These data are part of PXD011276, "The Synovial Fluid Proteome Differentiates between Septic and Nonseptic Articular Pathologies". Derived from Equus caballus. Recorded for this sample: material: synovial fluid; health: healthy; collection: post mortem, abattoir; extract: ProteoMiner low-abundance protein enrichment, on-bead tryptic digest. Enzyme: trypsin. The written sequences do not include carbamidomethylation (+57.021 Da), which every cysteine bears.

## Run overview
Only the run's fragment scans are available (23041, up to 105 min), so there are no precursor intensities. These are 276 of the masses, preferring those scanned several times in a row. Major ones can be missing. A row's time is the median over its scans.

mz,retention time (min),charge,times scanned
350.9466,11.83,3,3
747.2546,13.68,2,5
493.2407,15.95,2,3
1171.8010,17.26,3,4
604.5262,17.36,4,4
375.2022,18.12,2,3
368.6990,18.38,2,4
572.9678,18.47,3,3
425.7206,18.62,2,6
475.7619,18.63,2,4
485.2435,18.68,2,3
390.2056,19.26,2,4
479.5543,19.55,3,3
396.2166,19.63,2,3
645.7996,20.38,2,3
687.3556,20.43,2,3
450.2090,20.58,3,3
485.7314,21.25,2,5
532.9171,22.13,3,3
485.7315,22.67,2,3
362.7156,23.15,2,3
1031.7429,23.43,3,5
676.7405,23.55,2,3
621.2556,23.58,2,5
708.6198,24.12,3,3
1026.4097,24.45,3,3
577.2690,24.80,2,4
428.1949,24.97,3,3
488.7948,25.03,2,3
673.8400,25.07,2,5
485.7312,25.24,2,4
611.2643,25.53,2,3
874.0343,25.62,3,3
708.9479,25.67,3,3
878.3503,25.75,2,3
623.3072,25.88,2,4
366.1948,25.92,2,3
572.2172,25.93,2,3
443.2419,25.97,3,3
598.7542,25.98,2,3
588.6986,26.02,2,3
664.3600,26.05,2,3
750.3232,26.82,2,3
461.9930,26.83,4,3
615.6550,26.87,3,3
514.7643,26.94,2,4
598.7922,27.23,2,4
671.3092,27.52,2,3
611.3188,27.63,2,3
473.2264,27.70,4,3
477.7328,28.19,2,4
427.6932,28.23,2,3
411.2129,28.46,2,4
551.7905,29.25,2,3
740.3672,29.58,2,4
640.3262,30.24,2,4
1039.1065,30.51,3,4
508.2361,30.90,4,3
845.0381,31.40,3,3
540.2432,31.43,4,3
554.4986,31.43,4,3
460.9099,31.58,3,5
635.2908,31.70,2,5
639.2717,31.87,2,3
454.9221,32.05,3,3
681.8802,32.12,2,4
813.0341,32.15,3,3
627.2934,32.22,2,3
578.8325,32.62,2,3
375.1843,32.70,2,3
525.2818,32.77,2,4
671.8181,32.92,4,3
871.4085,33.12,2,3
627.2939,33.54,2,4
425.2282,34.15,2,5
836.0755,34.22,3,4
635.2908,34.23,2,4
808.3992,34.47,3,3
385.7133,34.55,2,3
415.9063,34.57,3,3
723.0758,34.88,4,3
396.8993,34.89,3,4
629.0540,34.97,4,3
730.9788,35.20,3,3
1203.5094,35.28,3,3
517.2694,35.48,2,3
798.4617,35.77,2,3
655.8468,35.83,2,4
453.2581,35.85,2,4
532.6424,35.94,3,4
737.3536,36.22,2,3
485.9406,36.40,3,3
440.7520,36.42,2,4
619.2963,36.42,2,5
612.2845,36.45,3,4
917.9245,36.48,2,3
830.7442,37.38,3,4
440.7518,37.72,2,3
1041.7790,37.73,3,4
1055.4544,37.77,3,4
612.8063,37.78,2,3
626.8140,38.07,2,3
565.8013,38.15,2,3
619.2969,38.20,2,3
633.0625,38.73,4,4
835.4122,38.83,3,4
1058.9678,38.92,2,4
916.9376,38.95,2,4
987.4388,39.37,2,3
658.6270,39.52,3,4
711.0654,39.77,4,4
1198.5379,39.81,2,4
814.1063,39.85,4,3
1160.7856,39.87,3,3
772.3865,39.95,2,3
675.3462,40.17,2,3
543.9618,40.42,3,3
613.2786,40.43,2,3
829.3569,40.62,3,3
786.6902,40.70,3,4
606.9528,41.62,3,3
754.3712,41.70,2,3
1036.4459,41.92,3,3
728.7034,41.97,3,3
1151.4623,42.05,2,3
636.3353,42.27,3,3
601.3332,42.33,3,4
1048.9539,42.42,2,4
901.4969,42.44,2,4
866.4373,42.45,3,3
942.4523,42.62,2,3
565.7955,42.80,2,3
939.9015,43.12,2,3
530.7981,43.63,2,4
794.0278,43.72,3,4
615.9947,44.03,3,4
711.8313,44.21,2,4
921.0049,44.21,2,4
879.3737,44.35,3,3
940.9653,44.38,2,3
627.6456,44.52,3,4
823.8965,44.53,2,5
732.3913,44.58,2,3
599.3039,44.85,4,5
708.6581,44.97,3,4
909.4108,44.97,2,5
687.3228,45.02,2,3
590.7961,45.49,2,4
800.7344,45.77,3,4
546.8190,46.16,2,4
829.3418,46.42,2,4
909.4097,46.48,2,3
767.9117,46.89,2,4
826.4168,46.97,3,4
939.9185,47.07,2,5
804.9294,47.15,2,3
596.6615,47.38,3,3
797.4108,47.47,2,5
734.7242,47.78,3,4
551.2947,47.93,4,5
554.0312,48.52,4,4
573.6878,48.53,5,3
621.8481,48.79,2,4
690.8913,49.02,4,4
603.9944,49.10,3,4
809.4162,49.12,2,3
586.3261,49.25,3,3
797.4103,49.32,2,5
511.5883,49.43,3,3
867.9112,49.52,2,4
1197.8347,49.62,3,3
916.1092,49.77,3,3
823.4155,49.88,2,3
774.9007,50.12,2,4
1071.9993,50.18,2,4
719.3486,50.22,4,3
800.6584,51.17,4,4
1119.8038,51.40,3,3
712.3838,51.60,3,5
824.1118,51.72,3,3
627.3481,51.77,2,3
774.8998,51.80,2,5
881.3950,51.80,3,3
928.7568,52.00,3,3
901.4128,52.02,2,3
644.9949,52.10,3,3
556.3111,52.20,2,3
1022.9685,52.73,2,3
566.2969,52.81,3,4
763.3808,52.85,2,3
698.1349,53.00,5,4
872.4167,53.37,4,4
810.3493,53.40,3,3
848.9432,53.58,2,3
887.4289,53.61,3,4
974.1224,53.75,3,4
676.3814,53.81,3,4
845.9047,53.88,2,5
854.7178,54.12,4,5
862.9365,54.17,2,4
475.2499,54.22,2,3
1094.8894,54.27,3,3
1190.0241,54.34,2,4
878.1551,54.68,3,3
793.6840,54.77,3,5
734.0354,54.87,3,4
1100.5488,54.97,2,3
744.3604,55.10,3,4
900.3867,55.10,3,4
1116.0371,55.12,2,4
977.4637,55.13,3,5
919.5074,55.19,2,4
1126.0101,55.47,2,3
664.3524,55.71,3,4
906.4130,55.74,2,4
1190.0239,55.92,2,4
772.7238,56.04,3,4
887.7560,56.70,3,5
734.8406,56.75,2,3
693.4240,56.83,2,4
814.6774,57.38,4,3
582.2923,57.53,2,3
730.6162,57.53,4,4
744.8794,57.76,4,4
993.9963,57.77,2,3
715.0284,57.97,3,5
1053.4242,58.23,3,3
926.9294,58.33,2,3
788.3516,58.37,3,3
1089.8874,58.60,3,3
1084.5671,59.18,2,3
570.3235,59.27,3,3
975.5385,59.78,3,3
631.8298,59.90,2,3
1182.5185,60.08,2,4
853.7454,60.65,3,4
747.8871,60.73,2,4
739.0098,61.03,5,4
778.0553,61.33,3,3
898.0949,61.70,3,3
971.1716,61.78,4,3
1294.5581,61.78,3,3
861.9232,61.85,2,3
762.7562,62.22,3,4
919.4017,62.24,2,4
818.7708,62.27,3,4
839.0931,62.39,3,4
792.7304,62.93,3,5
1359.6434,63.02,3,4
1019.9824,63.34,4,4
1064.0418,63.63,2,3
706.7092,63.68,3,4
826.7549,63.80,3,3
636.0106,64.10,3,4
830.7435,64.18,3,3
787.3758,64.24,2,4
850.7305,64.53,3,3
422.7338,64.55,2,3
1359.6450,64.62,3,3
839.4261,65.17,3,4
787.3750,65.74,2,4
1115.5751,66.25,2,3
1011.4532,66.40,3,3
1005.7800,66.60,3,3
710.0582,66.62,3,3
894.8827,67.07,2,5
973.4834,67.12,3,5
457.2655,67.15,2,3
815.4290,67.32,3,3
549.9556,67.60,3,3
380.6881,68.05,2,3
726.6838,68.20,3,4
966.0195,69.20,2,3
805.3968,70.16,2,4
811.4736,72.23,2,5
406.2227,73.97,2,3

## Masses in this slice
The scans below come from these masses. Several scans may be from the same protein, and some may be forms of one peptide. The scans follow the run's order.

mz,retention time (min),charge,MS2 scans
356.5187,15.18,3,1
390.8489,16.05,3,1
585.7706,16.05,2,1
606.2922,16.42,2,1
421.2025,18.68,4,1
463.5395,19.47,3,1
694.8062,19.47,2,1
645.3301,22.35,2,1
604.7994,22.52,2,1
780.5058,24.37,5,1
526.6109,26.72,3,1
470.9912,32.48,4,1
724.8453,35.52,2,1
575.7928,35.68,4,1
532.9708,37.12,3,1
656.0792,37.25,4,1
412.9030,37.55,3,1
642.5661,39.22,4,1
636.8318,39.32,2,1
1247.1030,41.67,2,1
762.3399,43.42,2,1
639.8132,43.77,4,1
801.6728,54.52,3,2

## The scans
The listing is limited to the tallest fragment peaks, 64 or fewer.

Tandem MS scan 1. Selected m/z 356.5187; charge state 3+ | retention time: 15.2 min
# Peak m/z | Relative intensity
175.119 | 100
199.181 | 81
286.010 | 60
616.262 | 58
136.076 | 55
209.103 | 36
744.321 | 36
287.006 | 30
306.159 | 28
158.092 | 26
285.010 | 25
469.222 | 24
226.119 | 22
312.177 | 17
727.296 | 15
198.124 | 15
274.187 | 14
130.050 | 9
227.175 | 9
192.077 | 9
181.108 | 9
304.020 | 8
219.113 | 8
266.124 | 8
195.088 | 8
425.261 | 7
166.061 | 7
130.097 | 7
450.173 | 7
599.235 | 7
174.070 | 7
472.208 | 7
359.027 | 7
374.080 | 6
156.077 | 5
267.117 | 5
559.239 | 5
Putative IDs:
* IIPQGSCHR	very strong, 99%
Explained peaks: 158.092 y(1)-NH3 | 175.119 y(1) | 198.124 internal PQ-CO | 199.181 a(2) | 226.119 internal PQ | 227.175 b(2) | 312.177 y(2) | 469.222 y(8)-NH3++ | 472.208 y(3) | 559.239 y(4) | 599.235 y(5)-NH3 | 616.262 y(5) | 727.296 y(6)-NH3 | 744.321 y(6)

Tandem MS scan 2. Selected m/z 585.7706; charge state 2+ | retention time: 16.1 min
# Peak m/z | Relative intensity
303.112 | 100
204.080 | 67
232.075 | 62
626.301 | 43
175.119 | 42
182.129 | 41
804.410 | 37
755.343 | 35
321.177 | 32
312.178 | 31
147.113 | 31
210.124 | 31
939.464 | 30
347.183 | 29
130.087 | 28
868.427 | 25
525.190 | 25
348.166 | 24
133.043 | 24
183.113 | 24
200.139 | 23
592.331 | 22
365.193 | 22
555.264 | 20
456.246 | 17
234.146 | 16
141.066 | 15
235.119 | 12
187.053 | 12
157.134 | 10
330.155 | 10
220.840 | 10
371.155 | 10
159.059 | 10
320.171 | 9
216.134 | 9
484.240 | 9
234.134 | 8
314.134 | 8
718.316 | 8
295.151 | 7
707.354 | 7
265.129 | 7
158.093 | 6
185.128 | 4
Putative IDs:
* CAALEAGGEHR	very strong, 99%
Explained peaks: 133.043 a(1) | 157.134 internal AL-CO | 158.093 y(1)-NH3 | 175.119 y(1) | 185.128 internal AL | 204.080 a(2) | 232.075 b(2) | 295.151 y(2)-NH3 | 303.112 b(3) | 312.178 y(2) | 555.264 y(5) | 626.301 y(6) | 755.343 y(7) | 868.427 y(8) | 939.464 y(9)

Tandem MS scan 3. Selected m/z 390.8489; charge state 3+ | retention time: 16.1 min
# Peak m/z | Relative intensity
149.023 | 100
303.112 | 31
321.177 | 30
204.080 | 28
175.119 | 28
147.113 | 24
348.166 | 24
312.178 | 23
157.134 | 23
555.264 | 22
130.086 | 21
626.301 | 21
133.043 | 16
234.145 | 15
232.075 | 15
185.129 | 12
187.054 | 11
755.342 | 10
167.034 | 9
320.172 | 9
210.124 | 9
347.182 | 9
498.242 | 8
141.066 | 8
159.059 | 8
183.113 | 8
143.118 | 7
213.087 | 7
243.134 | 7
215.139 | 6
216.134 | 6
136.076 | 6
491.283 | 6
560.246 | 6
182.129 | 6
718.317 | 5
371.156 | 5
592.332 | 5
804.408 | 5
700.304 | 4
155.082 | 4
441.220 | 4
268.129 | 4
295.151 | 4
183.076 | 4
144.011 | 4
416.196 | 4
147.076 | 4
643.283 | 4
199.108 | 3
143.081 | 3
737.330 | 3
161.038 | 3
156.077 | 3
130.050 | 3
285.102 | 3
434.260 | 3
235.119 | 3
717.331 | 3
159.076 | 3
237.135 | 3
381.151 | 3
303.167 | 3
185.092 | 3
The same neutral mass as scan 2, in a different charge state and at about the same time. Recurring here: scan 2's b(2), b(3), y(1), y(2), y(5), y(6) and y(7).
Putative IDs:
* CAALEAGGEHR	very strong, 99%
Explained peaks: 133.043 a(1) | 175.119 y(1) | 204.080 a(2) | 232.075 b(2) | 285.102 b(3)-H2O | 295.151 y(2)-NH3 | 303.112 b(3) | 312.178 y(2) | 381.151 internal GGEH | 416.196 b(4) | 441.220 y(3) | 498.242 y(4) | 555.264 y(5) | 626.301 y(6) | 737.330 y(7)-H2O | 755.342 y(7)

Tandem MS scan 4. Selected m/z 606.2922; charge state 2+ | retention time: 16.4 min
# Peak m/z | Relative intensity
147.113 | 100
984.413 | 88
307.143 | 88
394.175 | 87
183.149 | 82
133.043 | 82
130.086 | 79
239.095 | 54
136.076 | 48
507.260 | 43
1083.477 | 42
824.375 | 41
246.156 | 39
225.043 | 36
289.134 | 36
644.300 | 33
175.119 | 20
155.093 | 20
Putative IDs:
* KVCTSELSCK	very strong, 99%
Explained peaks: 130.086 y(1)-NH3 | 133.043 immonium C(cam) | 147.113 y(1) | 289.134 y(2)-H2O | 307.143 y(2) | 394.175 y(3) | 507.260 y(4) | 824.375 y(7) | 984.413 y(8) | 1083.477 y(9)

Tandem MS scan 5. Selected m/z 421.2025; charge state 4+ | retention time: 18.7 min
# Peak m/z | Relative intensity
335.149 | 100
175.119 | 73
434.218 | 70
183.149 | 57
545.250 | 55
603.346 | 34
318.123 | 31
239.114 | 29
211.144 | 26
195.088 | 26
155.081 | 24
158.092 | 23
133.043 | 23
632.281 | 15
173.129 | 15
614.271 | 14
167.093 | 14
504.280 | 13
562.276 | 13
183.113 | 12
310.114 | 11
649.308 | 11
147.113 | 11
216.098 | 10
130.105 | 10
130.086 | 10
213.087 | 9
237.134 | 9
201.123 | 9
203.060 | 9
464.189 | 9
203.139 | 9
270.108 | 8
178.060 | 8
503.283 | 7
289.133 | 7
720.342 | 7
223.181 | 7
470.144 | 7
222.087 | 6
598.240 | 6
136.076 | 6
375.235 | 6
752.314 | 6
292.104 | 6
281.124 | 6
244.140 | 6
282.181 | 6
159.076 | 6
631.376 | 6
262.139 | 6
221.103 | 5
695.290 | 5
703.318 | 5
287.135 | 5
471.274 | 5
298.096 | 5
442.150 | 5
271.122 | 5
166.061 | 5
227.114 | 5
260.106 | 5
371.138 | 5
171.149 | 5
Putative IDs:
* GPDGHCKPLASQVCR	very strong, 99%
Explained peaks: 133.043 immonium C(cam) | 155.081 b(2) | 158.092 y(1)-NH3 | 159.076 internal AS | 167.093 internal GH-CO | 175.119 y(1) | 183.149 internal PL-CO | 195.088 internal GH | 211.144 internal PL | 213.087 internal PD | 216.098 internal SQ | 260.106 internal VC | 270.108 b(3) | 282.181 internal PLA | 287.135 internal ASQ | 289.133 internal CK | 298.096 internal HC | 310.114 internal DGH | 318.123 y(2)-NH3 | 335.149 y(2) | 434.218 y(3) | 464.189 b(5) | 470.144 internal DGHC | 545.250 y(4)-NH3 | 562.276 y(4) | 632.281 y(5)-NH3 | 649.308 y(5) | 695.290 internal PDGHCK | 703.318 y(6)-NH3 | 720.342 y(6) | 752.314 b(7)

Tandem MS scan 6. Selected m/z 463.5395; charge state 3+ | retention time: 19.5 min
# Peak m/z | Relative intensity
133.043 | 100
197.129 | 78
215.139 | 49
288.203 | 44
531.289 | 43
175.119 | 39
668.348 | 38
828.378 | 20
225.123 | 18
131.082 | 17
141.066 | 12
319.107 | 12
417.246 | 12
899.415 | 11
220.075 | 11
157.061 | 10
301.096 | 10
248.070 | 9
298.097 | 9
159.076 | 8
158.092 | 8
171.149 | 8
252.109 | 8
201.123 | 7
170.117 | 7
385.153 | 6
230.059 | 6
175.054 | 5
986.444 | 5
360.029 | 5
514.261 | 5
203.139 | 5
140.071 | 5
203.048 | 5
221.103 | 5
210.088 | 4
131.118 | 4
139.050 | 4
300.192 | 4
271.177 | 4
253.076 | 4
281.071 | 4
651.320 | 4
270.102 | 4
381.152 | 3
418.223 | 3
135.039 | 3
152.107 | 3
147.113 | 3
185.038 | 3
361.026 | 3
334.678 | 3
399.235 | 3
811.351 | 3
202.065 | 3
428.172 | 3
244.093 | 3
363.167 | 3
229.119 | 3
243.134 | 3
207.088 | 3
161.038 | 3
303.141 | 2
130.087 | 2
Putative IDs:
* ELCSACHNELR	very strong, 99%
Explained peaks: 131.082 internal SA-CO | 133.043 immonium C(cam) | 141.066 internal SA-H2O | 158.092 y(1)-NH3 | 159.076 internal SA | 175.119 y(1) | 215.139 a(2) | 220.075 internal CS-CO | 225.123 b(2)-H2O | 230.059 internal CS-H2O | 243.134 b(2) | 244.093 internal NE | 248.070 internal CS | 252.109 internal HN | 270.102 internal CH-CO | 271.177 y(2)-NH3 | 288.203 y(2) | 298.097 internal CH | 301.096 internal CSA-H2O | 319.107 internal CSA | 334.678 y(5)++ | 381.152 internal HNE | 385.153 b(3)-H2O | 399.235 y(3)-H2O | 417.246 y(3) | 514.261 y(4)-NH3 | 531.289 y(4) | 651.320 y(5)-NH3 | 668.348 y(5) | 811.351 y(6)-NH3 | 828.378 y(6) | 899.415 y(7) | 986.444 y(8)

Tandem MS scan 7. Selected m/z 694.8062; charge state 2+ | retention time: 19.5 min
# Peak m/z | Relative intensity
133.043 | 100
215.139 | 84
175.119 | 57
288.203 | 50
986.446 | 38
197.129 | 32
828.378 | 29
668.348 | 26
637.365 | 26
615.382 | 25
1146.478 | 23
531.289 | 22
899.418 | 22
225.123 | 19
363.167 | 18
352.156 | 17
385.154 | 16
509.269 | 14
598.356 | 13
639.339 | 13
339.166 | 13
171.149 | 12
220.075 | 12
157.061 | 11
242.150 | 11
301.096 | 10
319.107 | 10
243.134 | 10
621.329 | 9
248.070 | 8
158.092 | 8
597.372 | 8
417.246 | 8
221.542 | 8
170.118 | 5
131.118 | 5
The same neutral mass as scan 6, in a different charge state and at about the same time. Recurring here: that scan's y(1), y(2), y(3), y(4), y(5), y(6), y(7) and y(8).
Putative IDs:
* ELCSACHNELR	very strong, 99%
Explained peaks: 133.043 immonium C(cam) | 158.092 y(1)-NH3 | 175.119 y(1) | 215.139 a(2) | 220.075 internal CS-CO | 225.123 b(2)-H2O | 243.134 b(2) | 248.070 internal CS | 288.203 y(2) | 301.096 internal CSA-H2O | 319.107 internal CSA | 385.154 b(3)-H2O | 417.246 y(3) | 531.289 y(4) | 668.348 y(5) | 828.378 y(6) | 899.418 y(7) | 986.446 y(8) | 1146.478 y(9)

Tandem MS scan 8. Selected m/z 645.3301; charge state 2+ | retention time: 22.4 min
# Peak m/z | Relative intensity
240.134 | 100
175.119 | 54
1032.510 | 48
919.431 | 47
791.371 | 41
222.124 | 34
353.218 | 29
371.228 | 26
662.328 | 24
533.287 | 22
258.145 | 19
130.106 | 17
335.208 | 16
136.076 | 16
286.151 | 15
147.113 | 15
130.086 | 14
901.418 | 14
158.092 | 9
Putative IDs:
* EKLQEEMVQR	very strong, 99%
Explained peaks: 158.092 y(1)-NH3 | 175.119 y(1) | 240.134 b(2)-H2O | 258.145 b(2) | 286.151 y(2)-NH3 | 353.218 b(3)-H2O | 371.228 b(3) | 533.287 y(4) | 662.328 y(5) | 791.371 y(6) | 901.418 y(7)-H2O | 919.431 y(7) | 1032.510 y(8)

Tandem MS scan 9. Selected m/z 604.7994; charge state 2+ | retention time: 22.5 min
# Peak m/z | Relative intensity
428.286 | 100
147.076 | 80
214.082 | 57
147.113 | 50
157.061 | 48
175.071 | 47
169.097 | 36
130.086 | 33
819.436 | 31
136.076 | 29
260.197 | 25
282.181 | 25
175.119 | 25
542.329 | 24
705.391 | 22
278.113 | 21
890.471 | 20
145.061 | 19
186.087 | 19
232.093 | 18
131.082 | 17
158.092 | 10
Putative IDs:
* SSGSANYNPALK	very strong, 99%
Explained peaks: 130.086 y(1)-NH3 | 136.076 immonium Y | 145.061 internal SG | 147.076 a(2) | 147.113 y(1) | 157.061 b(2)-H2O | 158.092 internal AN-CO | 169.097 internal PA | 175.071 b(2) | 186.087 internal AN | 214.082 b(3)-H2O | 232.093 b(3) | 260.197 y(2) | 278.113 internal NY | 282.181 internal PAL | 428.286 y(4) | 542.329 y(5) | 705.391 y(6) | 819.436 y(7) | 890.471 y(8)

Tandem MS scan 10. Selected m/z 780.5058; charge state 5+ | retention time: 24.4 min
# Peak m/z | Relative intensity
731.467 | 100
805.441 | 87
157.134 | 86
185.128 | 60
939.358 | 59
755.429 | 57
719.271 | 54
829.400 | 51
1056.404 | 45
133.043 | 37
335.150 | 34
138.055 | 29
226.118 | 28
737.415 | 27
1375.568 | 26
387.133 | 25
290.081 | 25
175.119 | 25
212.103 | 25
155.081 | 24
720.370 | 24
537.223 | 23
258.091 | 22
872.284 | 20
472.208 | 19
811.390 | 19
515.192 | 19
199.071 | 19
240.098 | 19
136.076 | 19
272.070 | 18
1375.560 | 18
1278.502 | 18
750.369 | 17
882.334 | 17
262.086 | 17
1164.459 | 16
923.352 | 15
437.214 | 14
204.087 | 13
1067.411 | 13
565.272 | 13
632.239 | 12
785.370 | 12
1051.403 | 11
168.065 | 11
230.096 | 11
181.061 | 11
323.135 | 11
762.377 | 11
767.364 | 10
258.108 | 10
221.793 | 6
Putative IDs:
* LAADGHSCEDPCAHAPCEQQCEPGGPQGYSCHCR	strong, 90%
Explained peaks: 133.043 immonium C(cam) | 136.076 immonium Y | 157.134 a(2) | 175.119 y(1) | 185.128 b(2) | 212.103 internal PGG | 258.108 internal AAD | 335.150 y(2) | 387.133 internal PCE | 437.214 internal PGGPQ | 472.208 y(3) | 515.192 internal PCEQ | 537.223 internal PCAHA | 565.272 b(6) | 632.239 y(4) | 719.271 y(5) | 882.334 y(6) | 939.358 y(7) | 1056.404 b(10) | 1067.411 y(8) | 1164.459 y(9) | 1278.502 y(11) | 1375.560 y(12)

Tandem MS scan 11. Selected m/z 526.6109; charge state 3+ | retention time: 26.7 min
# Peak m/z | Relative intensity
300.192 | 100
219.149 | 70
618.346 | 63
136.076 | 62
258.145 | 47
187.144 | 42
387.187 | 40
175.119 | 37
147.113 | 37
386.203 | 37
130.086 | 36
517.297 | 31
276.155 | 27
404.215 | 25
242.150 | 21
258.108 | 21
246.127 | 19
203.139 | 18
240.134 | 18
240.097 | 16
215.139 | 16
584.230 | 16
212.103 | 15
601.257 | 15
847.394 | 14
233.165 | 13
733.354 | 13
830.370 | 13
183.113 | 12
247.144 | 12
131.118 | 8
Putative IDs:
* FVKEDNNLTLQEK	very strong, 99%
Explained peaks: 130.086 y(1)-NH3 | 147.113 y(1) | 187.144 internal LT-CO | 215.139 internal LT | 219.149 a(2) | 240.097 internal QE-H2O | 242.150 internal LQ | 247.144 b(2) | 258.108 internal QE | 258.145 y(2)-H2O | 276.155 y(2) | 386.203 y(3)-H2O | 387.187 y(3)-NH3 | 404.215 y(3) | 517.297 y(4) | 618.346 y(5) | 733.354 b(6) | 830.370 b(7)-NH3 | 847.394 b(7)

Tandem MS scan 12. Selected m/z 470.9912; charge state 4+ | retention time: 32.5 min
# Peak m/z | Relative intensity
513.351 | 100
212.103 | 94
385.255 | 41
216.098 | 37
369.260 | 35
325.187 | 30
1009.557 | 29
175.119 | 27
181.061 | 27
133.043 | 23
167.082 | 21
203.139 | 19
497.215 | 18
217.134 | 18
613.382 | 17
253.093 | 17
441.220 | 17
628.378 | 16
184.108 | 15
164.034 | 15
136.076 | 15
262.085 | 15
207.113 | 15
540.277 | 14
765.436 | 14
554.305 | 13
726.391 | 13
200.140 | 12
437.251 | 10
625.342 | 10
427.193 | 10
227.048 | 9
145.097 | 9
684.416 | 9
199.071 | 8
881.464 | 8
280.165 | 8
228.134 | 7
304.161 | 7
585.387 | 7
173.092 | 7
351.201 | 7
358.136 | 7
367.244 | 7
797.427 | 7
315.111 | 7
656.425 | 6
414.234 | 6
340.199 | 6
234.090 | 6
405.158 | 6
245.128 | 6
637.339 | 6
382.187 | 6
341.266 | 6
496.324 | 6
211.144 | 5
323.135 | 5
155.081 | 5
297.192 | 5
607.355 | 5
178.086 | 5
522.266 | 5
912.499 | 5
Putative IDs:
* SQPNLATCPFHDPLRK	very strong, 99%
Explained peaks: 133.043 immonium C(cam) | 199.071 b(2)-NH3 | 200.140 y(3)-NH3++ | 216.098 b(2) | 325.187 internal PNL | 367.244 internal PLR | 382.187 internal PFH | 405.158 internal CPF | 427.193 b(4) | 496.324 y(4)-NH3 | 497.215 internal PFHD | 513.351 y(4) | 522.266 b(5)-H2O | 540.277 b(5) | 628.378 y(5) | 765.436 y(6) | 912.499 y(7) | 1009.557 y(8)
Another precursor seems to contribute: RLVPFATALHER [z=3] - 175.119 y(1) | 304.161 y(2) | 369.260 b(3) | 441.220 y(3) | 554.305 y(4) | 613.382 b(5) | 625.342 y(5) | 684.416 b(6) | 726.391 y(6) | 797.427 y(7)

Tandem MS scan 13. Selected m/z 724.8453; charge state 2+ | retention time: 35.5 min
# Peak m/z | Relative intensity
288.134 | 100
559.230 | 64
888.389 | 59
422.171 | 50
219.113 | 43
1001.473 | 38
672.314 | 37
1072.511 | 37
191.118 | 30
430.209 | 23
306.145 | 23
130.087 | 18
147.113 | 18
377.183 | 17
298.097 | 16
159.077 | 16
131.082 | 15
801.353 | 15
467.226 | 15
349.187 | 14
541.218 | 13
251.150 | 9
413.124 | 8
Putative IDs:
* GTFAALSELHCDK	very strong, 99%
Explained peaks: 130.087 y(1)-NH3 | 131.082 a(2) | 147.113 y(1) | 159.077 b(2) | 191.118 internal FA-CO | 219.113 internal FA | 251.150 internal LH | 288.134 b(3)-H2O | 298.097 internal HC | 306.145 b(3) | 349.187 a(4) | 377.183 b(4) | 413.124 internal HCD | 422.171 y(3) | 430.209 b(5)-H2O | 467.226 internal SELH | 541.218 y(4)-H2O | 559.230 y(4) | 672.314 y(5) | 801.353 y(6) | 888.389 y(7) | 1001.473 y(8) | 1072.511 y(9)

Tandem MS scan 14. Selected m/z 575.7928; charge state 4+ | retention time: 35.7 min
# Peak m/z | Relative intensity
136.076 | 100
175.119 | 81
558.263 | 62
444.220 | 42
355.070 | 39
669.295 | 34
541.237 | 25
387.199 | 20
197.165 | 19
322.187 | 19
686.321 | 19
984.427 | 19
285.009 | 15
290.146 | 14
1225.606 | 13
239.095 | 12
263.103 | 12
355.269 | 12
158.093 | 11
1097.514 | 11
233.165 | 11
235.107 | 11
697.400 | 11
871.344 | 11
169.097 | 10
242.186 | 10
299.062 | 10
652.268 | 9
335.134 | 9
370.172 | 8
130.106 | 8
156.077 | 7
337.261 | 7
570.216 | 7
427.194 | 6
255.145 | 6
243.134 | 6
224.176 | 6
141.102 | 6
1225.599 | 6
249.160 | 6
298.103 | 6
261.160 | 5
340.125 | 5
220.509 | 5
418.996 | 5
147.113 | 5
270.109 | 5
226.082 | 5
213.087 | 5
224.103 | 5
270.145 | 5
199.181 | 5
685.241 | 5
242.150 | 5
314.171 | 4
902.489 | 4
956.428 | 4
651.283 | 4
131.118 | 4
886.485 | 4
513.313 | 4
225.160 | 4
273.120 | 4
Putative IDs:
* KLISVDTEHSDIYLQNGPDR	very strong, 99%
Explained peaks: 136.076 immonium Y | 158.093 y(1)-NH3 | 175.119 y(1) | 213.087 internal PD | 224.176 b(2)-H2O | 225.160 b(2)-NH3 | 242.150 internal LQ | 242.186 b(2) | 270.109 internal GPD | 273.120 y(2)-NH3 | 290.146 y(2) | 337.261 b(3)-H2O | 340.125 internal HSD | 355.269 b(3) | 370.172 y(3)-NH3 | 387.199 y(3) | 427.194 y(4)-NH3 | 444.220 y(4) | 541.237 y(5)-NH3 | 558.263 y(5) | 669.295 y(6)-NH3 | 686.321 y(6) | 886.485 b(8) | 1225.606 b(11)

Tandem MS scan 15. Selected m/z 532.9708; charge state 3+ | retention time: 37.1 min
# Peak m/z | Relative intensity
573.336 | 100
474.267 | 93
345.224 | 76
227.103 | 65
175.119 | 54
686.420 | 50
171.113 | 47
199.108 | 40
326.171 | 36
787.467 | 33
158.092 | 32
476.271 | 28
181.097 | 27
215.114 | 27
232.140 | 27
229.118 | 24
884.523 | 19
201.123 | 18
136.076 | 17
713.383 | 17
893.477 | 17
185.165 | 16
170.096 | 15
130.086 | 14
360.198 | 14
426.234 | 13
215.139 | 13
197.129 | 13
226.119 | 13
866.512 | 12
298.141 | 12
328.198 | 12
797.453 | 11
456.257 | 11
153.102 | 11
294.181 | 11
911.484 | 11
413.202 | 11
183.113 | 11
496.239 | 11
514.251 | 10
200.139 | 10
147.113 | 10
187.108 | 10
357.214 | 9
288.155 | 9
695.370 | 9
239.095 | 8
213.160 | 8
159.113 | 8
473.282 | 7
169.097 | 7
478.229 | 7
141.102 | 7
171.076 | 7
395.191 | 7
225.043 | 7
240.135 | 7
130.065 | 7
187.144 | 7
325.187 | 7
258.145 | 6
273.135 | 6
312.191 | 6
Putative IDs:
* KAPQ[Deamidated]VSTPTLVEIGR	strong, 95%
Explained peaks: 141.102 internal AP-CO | 158.092 y(1)-NH3 | 159.113 internal VS-CO | 169.097 internal AP | 171.113 internal IG | 175.119 y(1) | 181.097 internal TP-H2O | 183.113 b(2)-NH3 | 185.165 internal LV-CO | 187.108 internal VS | 187.144 internal TL-CO | 197.129 internal TL-H2O | 199.108 internal TP | 200.139 b(2) | 201.123 internal Q[Deamidated]V-CO | 213.160 internal LV | 215.114 y(2)-NH3 | 215.139 internal TL | 227.103 internal PQ[Deamidated] | 229.118 internal Q[Deamidated]V | 232.140 y(2) | 288.155 internal VST | 294.181 internal PTL-H2O | 298.141 internal APQ[Deamidated] | 312.191 internal PTL | 326.171 internal PQ[Deamidated]V | 328.198 y(3)-NH3 | 345.224 y(3) | 413.202 internal PQ[Deamidated]VS | 426.234 b(4) | 456.257 y(4)-H2O | 474.267 y(4) | 514.251 internal PQ[Deamidated]VST | 573.336 y(5) | 686.420 y(6) | 695.370 b(7)-H2O | 713.383 b(7) | 787.467 y(7) | 866.512 y(8)-H2O | 884.523 y(8) | 893.477 b(9)-H2O | 911.484 b(9)

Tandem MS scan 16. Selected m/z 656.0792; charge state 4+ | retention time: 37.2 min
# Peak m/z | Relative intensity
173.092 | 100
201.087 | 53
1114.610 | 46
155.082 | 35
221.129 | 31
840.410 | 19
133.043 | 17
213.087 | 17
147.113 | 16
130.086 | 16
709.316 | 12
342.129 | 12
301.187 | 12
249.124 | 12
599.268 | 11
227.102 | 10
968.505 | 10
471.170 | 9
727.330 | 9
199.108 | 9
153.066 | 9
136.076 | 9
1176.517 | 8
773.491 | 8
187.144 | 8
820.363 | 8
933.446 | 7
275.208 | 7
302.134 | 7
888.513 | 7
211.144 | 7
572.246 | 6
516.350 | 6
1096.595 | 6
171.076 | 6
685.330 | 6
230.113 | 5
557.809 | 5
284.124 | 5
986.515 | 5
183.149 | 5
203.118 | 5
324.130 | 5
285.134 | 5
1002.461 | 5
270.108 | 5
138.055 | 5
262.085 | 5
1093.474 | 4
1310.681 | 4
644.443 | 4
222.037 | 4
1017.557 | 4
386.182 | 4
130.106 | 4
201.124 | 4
Putative IDs:
* AETFTFHADICTLPEDEKQIKK	strong, 90%
Explained peaks: 130.086 y(1)-NH3 | 133.043 immonium C(cam) | 147.113 y(1) | 173.092 a(2) | 183.149 internal LP-CO | 199.108 internal PE-CO | 201.087 b(2) | 211.144 internal LP | 221.129 internal TF-CO | 227.102 internal PE | 249.124 internal TF | 262.085 internal CT | 275.208 y(2) | 284.124 b(3)-H2O | 285.134 internal FH | 302.134 b(3) | 324.130 internal HAD | 342.129 internal PED | 386.182 internal TFH | 471.170 internal PEDE | 516.350 y(4) | 557.809 y(9)++ | 599.268 internal PEDEK | 644.443 y(5) | 727.330 internal PEDEKQ | 773.491 y(6) | 888.513 y(7) | 1017.557 y(8) | 1096.595 y(9)-H2O | 1114.610 y(9)

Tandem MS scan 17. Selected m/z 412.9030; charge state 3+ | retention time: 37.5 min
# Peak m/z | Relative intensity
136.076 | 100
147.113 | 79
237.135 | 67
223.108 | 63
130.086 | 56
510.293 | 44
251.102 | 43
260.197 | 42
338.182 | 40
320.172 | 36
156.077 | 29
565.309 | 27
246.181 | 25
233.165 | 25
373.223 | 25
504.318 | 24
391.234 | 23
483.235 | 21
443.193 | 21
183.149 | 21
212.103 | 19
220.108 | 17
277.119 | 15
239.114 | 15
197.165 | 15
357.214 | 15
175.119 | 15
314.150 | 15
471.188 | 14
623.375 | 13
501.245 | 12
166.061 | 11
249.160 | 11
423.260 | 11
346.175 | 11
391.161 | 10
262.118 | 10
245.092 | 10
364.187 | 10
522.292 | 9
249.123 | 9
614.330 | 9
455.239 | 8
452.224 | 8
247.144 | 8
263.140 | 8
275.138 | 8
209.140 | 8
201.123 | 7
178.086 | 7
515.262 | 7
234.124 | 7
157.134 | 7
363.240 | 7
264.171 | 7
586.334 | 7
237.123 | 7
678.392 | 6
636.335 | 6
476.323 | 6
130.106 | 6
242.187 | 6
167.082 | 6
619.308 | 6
Putative IDs:
* VHTYIISYLK	very strong, 99%
Explained peaks: 130.086 y(1)-NH3 | 136.076 immonium Y | 147.113 y(1) | 201.123 internal IS | 209.140 a(2) | 223.108 internal SY-CO | 237.135 b(2) | 239.114 internal HT | 242.187 y(2)-H2O | 251.102 internal SY | 260.197 y(2) | 320.172 b(3)-H2O | 338.182 b(3) | 346.175 internal ISY-H2O | 364.187 internal ISY | 423.260 y(3) | 483.235 b(4)-H2O | 501.245 b(4) | 510.293 y(4) | 515.262 internal HTYI | 586.334 a(5) | 614.330 b(5) | 623.375 y(5)

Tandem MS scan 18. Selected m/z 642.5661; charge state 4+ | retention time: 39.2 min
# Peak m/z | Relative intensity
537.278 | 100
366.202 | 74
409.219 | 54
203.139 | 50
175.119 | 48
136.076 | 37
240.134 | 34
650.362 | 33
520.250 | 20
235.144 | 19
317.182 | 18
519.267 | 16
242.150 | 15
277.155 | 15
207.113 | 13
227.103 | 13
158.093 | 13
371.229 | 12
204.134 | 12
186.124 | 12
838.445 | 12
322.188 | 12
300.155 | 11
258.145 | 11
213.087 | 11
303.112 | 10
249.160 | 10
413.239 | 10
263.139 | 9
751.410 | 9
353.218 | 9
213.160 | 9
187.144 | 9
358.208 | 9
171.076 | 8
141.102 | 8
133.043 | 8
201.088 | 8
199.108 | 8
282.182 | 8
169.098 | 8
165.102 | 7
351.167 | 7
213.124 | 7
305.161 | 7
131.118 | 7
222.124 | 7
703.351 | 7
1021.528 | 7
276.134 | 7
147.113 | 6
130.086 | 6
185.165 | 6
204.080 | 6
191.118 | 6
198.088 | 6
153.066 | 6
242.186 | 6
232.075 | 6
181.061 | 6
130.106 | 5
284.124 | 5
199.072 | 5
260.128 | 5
Relative to scan 8, this peptide measures about 1277.59 Da heavier. The peaks in common include that scan's b(2), b(3) and y(1).
Putative IDs:
* EKLQEEMVQREEAESTLQSFR	strong, 90%
Explained peaks: 158.093 y(1)-NH3 | 175.119 y(1) | 201.088 internal EA | 240.134 b(2)-H2O | 242.150 internal LQ | 242.186 internal KL | 258.145 b(2) | 305.161 y(2)-NH3 | 322.188 y(2) | 353.218 b(3)-H2O | 371.229 b(3) | 409.219 y(3) | 519.267 y(4)-H2O | 520.250 y(4)-NH3 | 537.278 y(4) | 650.362 y(5) | 751.410 y(6) | 838.445 y(7)

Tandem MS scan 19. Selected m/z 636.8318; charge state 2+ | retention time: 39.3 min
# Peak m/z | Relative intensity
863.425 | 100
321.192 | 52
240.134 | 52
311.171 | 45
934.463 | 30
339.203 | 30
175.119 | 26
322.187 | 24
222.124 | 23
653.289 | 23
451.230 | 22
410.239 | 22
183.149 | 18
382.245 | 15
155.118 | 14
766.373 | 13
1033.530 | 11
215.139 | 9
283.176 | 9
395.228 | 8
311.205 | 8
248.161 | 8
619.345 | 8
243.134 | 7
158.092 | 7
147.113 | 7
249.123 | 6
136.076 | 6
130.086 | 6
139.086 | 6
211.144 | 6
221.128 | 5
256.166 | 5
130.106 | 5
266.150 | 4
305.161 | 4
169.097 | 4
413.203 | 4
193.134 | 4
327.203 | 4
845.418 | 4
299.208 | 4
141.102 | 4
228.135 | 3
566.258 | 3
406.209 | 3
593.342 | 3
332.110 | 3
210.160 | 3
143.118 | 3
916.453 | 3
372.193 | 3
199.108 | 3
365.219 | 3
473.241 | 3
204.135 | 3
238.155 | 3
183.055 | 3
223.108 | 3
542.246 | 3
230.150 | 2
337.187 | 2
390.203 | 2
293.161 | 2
Putative IDs:
* [Gln->pyro-Glu]-QKVAPLSDEFR	very strong, 99%
Explained peaks: 141.102 internal AP-CO | 158.092 y(1)-NH3 | 169.097 internal AP | 175.119 y(1) | 183.149 internal PL-CO | 211.144 internal PL | 222.124 b(2)-H2O | 223.108 b(2)-NH3 | 240.134 b(2) | 299.208 internal KVA | 305.161 y(2)-NH3 | 311.205 a(3) | 321.192 b(3)-H2O | 322.187 y(2) | 332.110 internal SDE | 339.203 b(3) | 382.245 a(4) | 410.239 b(4) | 413.203 internal PLSD | 451.230 y(3) | 542.246 internal PLSDE | 566.258 y(4) | 653.289 y(5) | 766.373 y(6) | 845.418 y(7)-H2O | 863.425 y(7) | 916.453 y(8)-H2O | 934.463 y(8) | 1033.530 y(9)

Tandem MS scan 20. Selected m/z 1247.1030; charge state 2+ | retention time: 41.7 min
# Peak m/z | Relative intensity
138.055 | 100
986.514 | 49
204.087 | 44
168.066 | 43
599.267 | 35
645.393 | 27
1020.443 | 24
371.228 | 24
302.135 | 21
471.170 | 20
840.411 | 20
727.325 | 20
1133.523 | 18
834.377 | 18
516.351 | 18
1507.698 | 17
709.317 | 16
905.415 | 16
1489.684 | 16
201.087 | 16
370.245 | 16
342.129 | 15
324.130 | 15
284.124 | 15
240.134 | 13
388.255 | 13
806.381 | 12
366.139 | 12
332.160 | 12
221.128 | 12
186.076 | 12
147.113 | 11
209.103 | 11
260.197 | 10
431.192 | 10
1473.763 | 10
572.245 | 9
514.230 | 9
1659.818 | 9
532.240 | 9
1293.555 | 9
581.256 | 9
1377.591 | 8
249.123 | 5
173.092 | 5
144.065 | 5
Against scan 16, the neutral mass is about 128.10 Da lighter. Recurring here: that scan's b(2), b(3) and y(1). Moved by the same mass: that scan's y(4) to 388.255 (y(3) here), y(5) to 516.351 (y(4) here), y(6) to 645.393 (y(5) here), y(9) to 986.514 (y(8) here).
Putative IDs:
* AETFTFHADICTLPEDEKQIK	very strong, 99%
Explained peaks: 147.113 y(1) | 173.092 a(2) | 201.087 b(2) | 209.103 internal HA | 221.128 internal TF-CO | 249.123 internal TF | 260.197 y(2) | 284.124 b(3)-H2O | 302.135 b(3) | 324.130 internal HAD | 342.129 internal PED | 370.245 y(3)-H2O | 371.228 y(3)-NH3 | 388.255 y(3) | 431.192 b(4)-H2O | 471.170 internal PEDE | 516.351 y(4) | 532.240 b(5)-H2O | 599.267 internal PEDEK | 645.393 y(5) | 727.325 internal PEDEKQ | 806.381 a(7) | 834.377 b(7) | 905.415 b(8) | 986.514 y(8) | 1020.443 b(9) | 1133.523 b(10) | 1293.555 b(11) | 1473.763 y(12) | 1489.684 b(13)-H2O | 1507.698 b(13) | 1659.818 y(14)

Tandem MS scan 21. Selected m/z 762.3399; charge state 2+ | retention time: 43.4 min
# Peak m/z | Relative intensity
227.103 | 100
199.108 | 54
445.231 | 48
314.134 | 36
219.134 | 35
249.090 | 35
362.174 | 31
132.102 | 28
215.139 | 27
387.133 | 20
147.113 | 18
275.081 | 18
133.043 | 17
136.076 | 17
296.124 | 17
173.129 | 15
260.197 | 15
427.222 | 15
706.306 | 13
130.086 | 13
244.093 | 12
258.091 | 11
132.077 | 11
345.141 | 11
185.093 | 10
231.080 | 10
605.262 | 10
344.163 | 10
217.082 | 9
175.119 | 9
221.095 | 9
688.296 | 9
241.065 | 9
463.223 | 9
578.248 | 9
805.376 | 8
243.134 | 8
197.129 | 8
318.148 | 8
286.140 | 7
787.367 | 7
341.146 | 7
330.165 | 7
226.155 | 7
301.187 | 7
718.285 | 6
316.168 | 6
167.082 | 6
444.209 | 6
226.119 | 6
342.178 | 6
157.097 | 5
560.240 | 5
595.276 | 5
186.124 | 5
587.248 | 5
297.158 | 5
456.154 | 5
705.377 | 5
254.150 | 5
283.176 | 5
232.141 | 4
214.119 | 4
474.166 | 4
Putative IDs:
* M[Oxidation]TITDQVNCPESL	very strong, 99%
Explained peaks: 132.102 y(1) | 133.043 immonium C(cam) | 185.093 b(2)-CH4SO | 219.134 y(2) | 221.095 a(2) | 231.080 b(2)-H2O | 249.090 b(2) | 296.124 internal PES-H2O | 314.134 internal PES | 330.165 y(3)-H2O | 342.178 internal QVN | 344.163 b(3)-H2O | 345.141 internal TDQ | 362.174 b(3) | 387.133 internal CPE | 427.222 y(4)-H2O | 444.209 internal TDQV | 445.231 y(4) | 463.223 b(4) | 474.166 internal CPES | 560.240 b(5)-H2O | 578.248 b(5) | 587.248 y(5)-H2O | 605.262 y(5) | 688.296 b(6)-H2O | 706.306 b(6) | 787.367 b(7)-H2O | 805.376 b(7)

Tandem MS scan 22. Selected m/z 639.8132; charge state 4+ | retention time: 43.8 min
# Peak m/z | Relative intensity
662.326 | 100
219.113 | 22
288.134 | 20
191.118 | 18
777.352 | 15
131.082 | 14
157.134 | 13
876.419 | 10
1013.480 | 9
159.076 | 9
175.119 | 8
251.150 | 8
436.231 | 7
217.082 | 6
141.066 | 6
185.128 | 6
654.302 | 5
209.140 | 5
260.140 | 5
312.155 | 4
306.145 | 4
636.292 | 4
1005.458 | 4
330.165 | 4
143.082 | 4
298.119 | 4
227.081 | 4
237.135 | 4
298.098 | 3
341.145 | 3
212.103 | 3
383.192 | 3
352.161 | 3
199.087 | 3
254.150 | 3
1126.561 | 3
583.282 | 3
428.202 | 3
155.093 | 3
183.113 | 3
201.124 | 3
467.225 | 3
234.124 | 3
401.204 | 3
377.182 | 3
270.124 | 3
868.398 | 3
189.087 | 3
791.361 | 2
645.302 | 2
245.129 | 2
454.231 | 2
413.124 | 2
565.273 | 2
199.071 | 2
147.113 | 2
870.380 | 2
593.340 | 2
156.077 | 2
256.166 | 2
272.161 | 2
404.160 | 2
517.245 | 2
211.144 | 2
Compared with scan 13, the neutral mass is about 1107.55 Da heavier. Recurring here: that scan's b(2), b(3) and b(4).
Putative IDs:
* GTFAALSELHCDKLHVDPENFR	very strong, 99%
Explained peaks: 131.082 a(2) | 141.066 b(2)-H2O | 143.082 internal AA | 157.134 internal AL-CO | 159.076 b(2) | 175.119 y(1) | 183.113 internal LS-H2O | 185.128 internal AL | 189.087 internal SE-CO | 191.118 internal FA-CO | 199.071 internal SE-H2O | 201.124 internal LS | 209.140 internal HV-CO | 217.082 internal SE | 219.113 internal FA | 237.135 internal HV | 251.150 internal LH | 254.150 internal ALS-H2O | 256.166 internal AAL | 272.161 internal ALS | 288.134 b(3)-H2O | 298.098 internal HC | 306.145 b(3) | 312.155 internal VDP | 330.165 internal LSE | 341.145 internal PEN | 352.161 internal HVD | 377.182 b(4) | 401.204 internal ALSE | 404.160 internal CDK | 413.124 internal HCD | 436.231 y(3) | 467.225 internal SELH | 517.245 internal CDKL | 565.273 y(4) | 645.302 y(5)-NH3 | 662.326 y(5) | 777.352 y(6) | 876.419 y(7) | 1013.480 y(8) | 1126.561 y(9)

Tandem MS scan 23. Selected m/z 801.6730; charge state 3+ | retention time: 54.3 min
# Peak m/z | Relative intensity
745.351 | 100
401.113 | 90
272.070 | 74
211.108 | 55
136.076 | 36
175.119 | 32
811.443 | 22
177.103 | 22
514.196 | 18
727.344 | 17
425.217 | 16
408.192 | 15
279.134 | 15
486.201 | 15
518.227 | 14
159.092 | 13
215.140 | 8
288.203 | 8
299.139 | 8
Putative IDs: none found

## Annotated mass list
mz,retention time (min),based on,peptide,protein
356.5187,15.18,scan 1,IIPQGSCHR,CILP
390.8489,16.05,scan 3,CAALEAGGEHR,CD248
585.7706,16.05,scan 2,CAALEAGGEHR,CD248
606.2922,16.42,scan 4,KVCTSELSCK,SMB domain-containing protein (F6VTD3)
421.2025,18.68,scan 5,GPDGHCKPLASQVCR,F12
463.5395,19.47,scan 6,ELCSACHNELR,QSOX1
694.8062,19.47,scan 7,ELCSACHNELR,QSOX1
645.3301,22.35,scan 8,EKLQEEMVQR,VIM
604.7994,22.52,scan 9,SSGSANYNPALK,IGHM
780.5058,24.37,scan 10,LAADGHSCEDPCAHAPCEQQCEPGGPQGYSCHCR,CD248
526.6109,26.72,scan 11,FVKEDNNLTLQEK,IQGAP1
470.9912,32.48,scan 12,SQPNLATCPFHDPLRK,CST3
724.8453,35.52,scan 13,GTFAALSELHCDK,HBB (or a close relative)
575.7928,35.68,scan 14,KLISVDTEHSDIYLQNGPDR,Ceruloplasmin (F6PQ46)
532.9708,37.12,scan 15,KAPQ[Deamidated]VSTPTLVEIGR,ALB
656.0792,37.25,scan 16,AETFTFHADICTLPEDEKQIKK,ALB
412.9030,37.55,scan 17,VHTYIISYLK,EHD2
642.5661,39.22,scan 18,EKLQEEMVQREEAESTLQSFR,VIM
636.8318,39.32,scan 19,[Gln->pyro-Glu]-QKVAPLSDEFR,APOA1
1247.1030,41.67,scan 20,AETFTFHADICTLPEDEKQIK,ALB
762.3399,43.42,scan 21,M[Oxidation]TITDQVNCPESL,APOD
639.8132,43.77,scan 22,GTFAALSELHCDKLHVDPENFR,HBB (or a close relative)
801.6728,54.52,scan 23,not assigned,-

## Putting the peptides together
- Scans 2, 3 and 10: 2 peptides of Endosialin (CD248, A0A3Q2HA78). These scans cover residues 131-141 and 264-297 of its 773 residues.
- Scans 8 and 18: 2 peptides of Vimentin (VIM, F7B5C4). These scans cover residues 187-207 of its 471 residues.
- Scans 13 and 22: 2 peptides of Hemoglobin subunit beta (HBB, P02062). These scans cover residues 83-104 of its 146 residues.
- Scans 15, 16 and 20: 3 peptides of Albumin (ALB, P35747). These scans cover residues 437-451 and 527-548 of its 607 residues.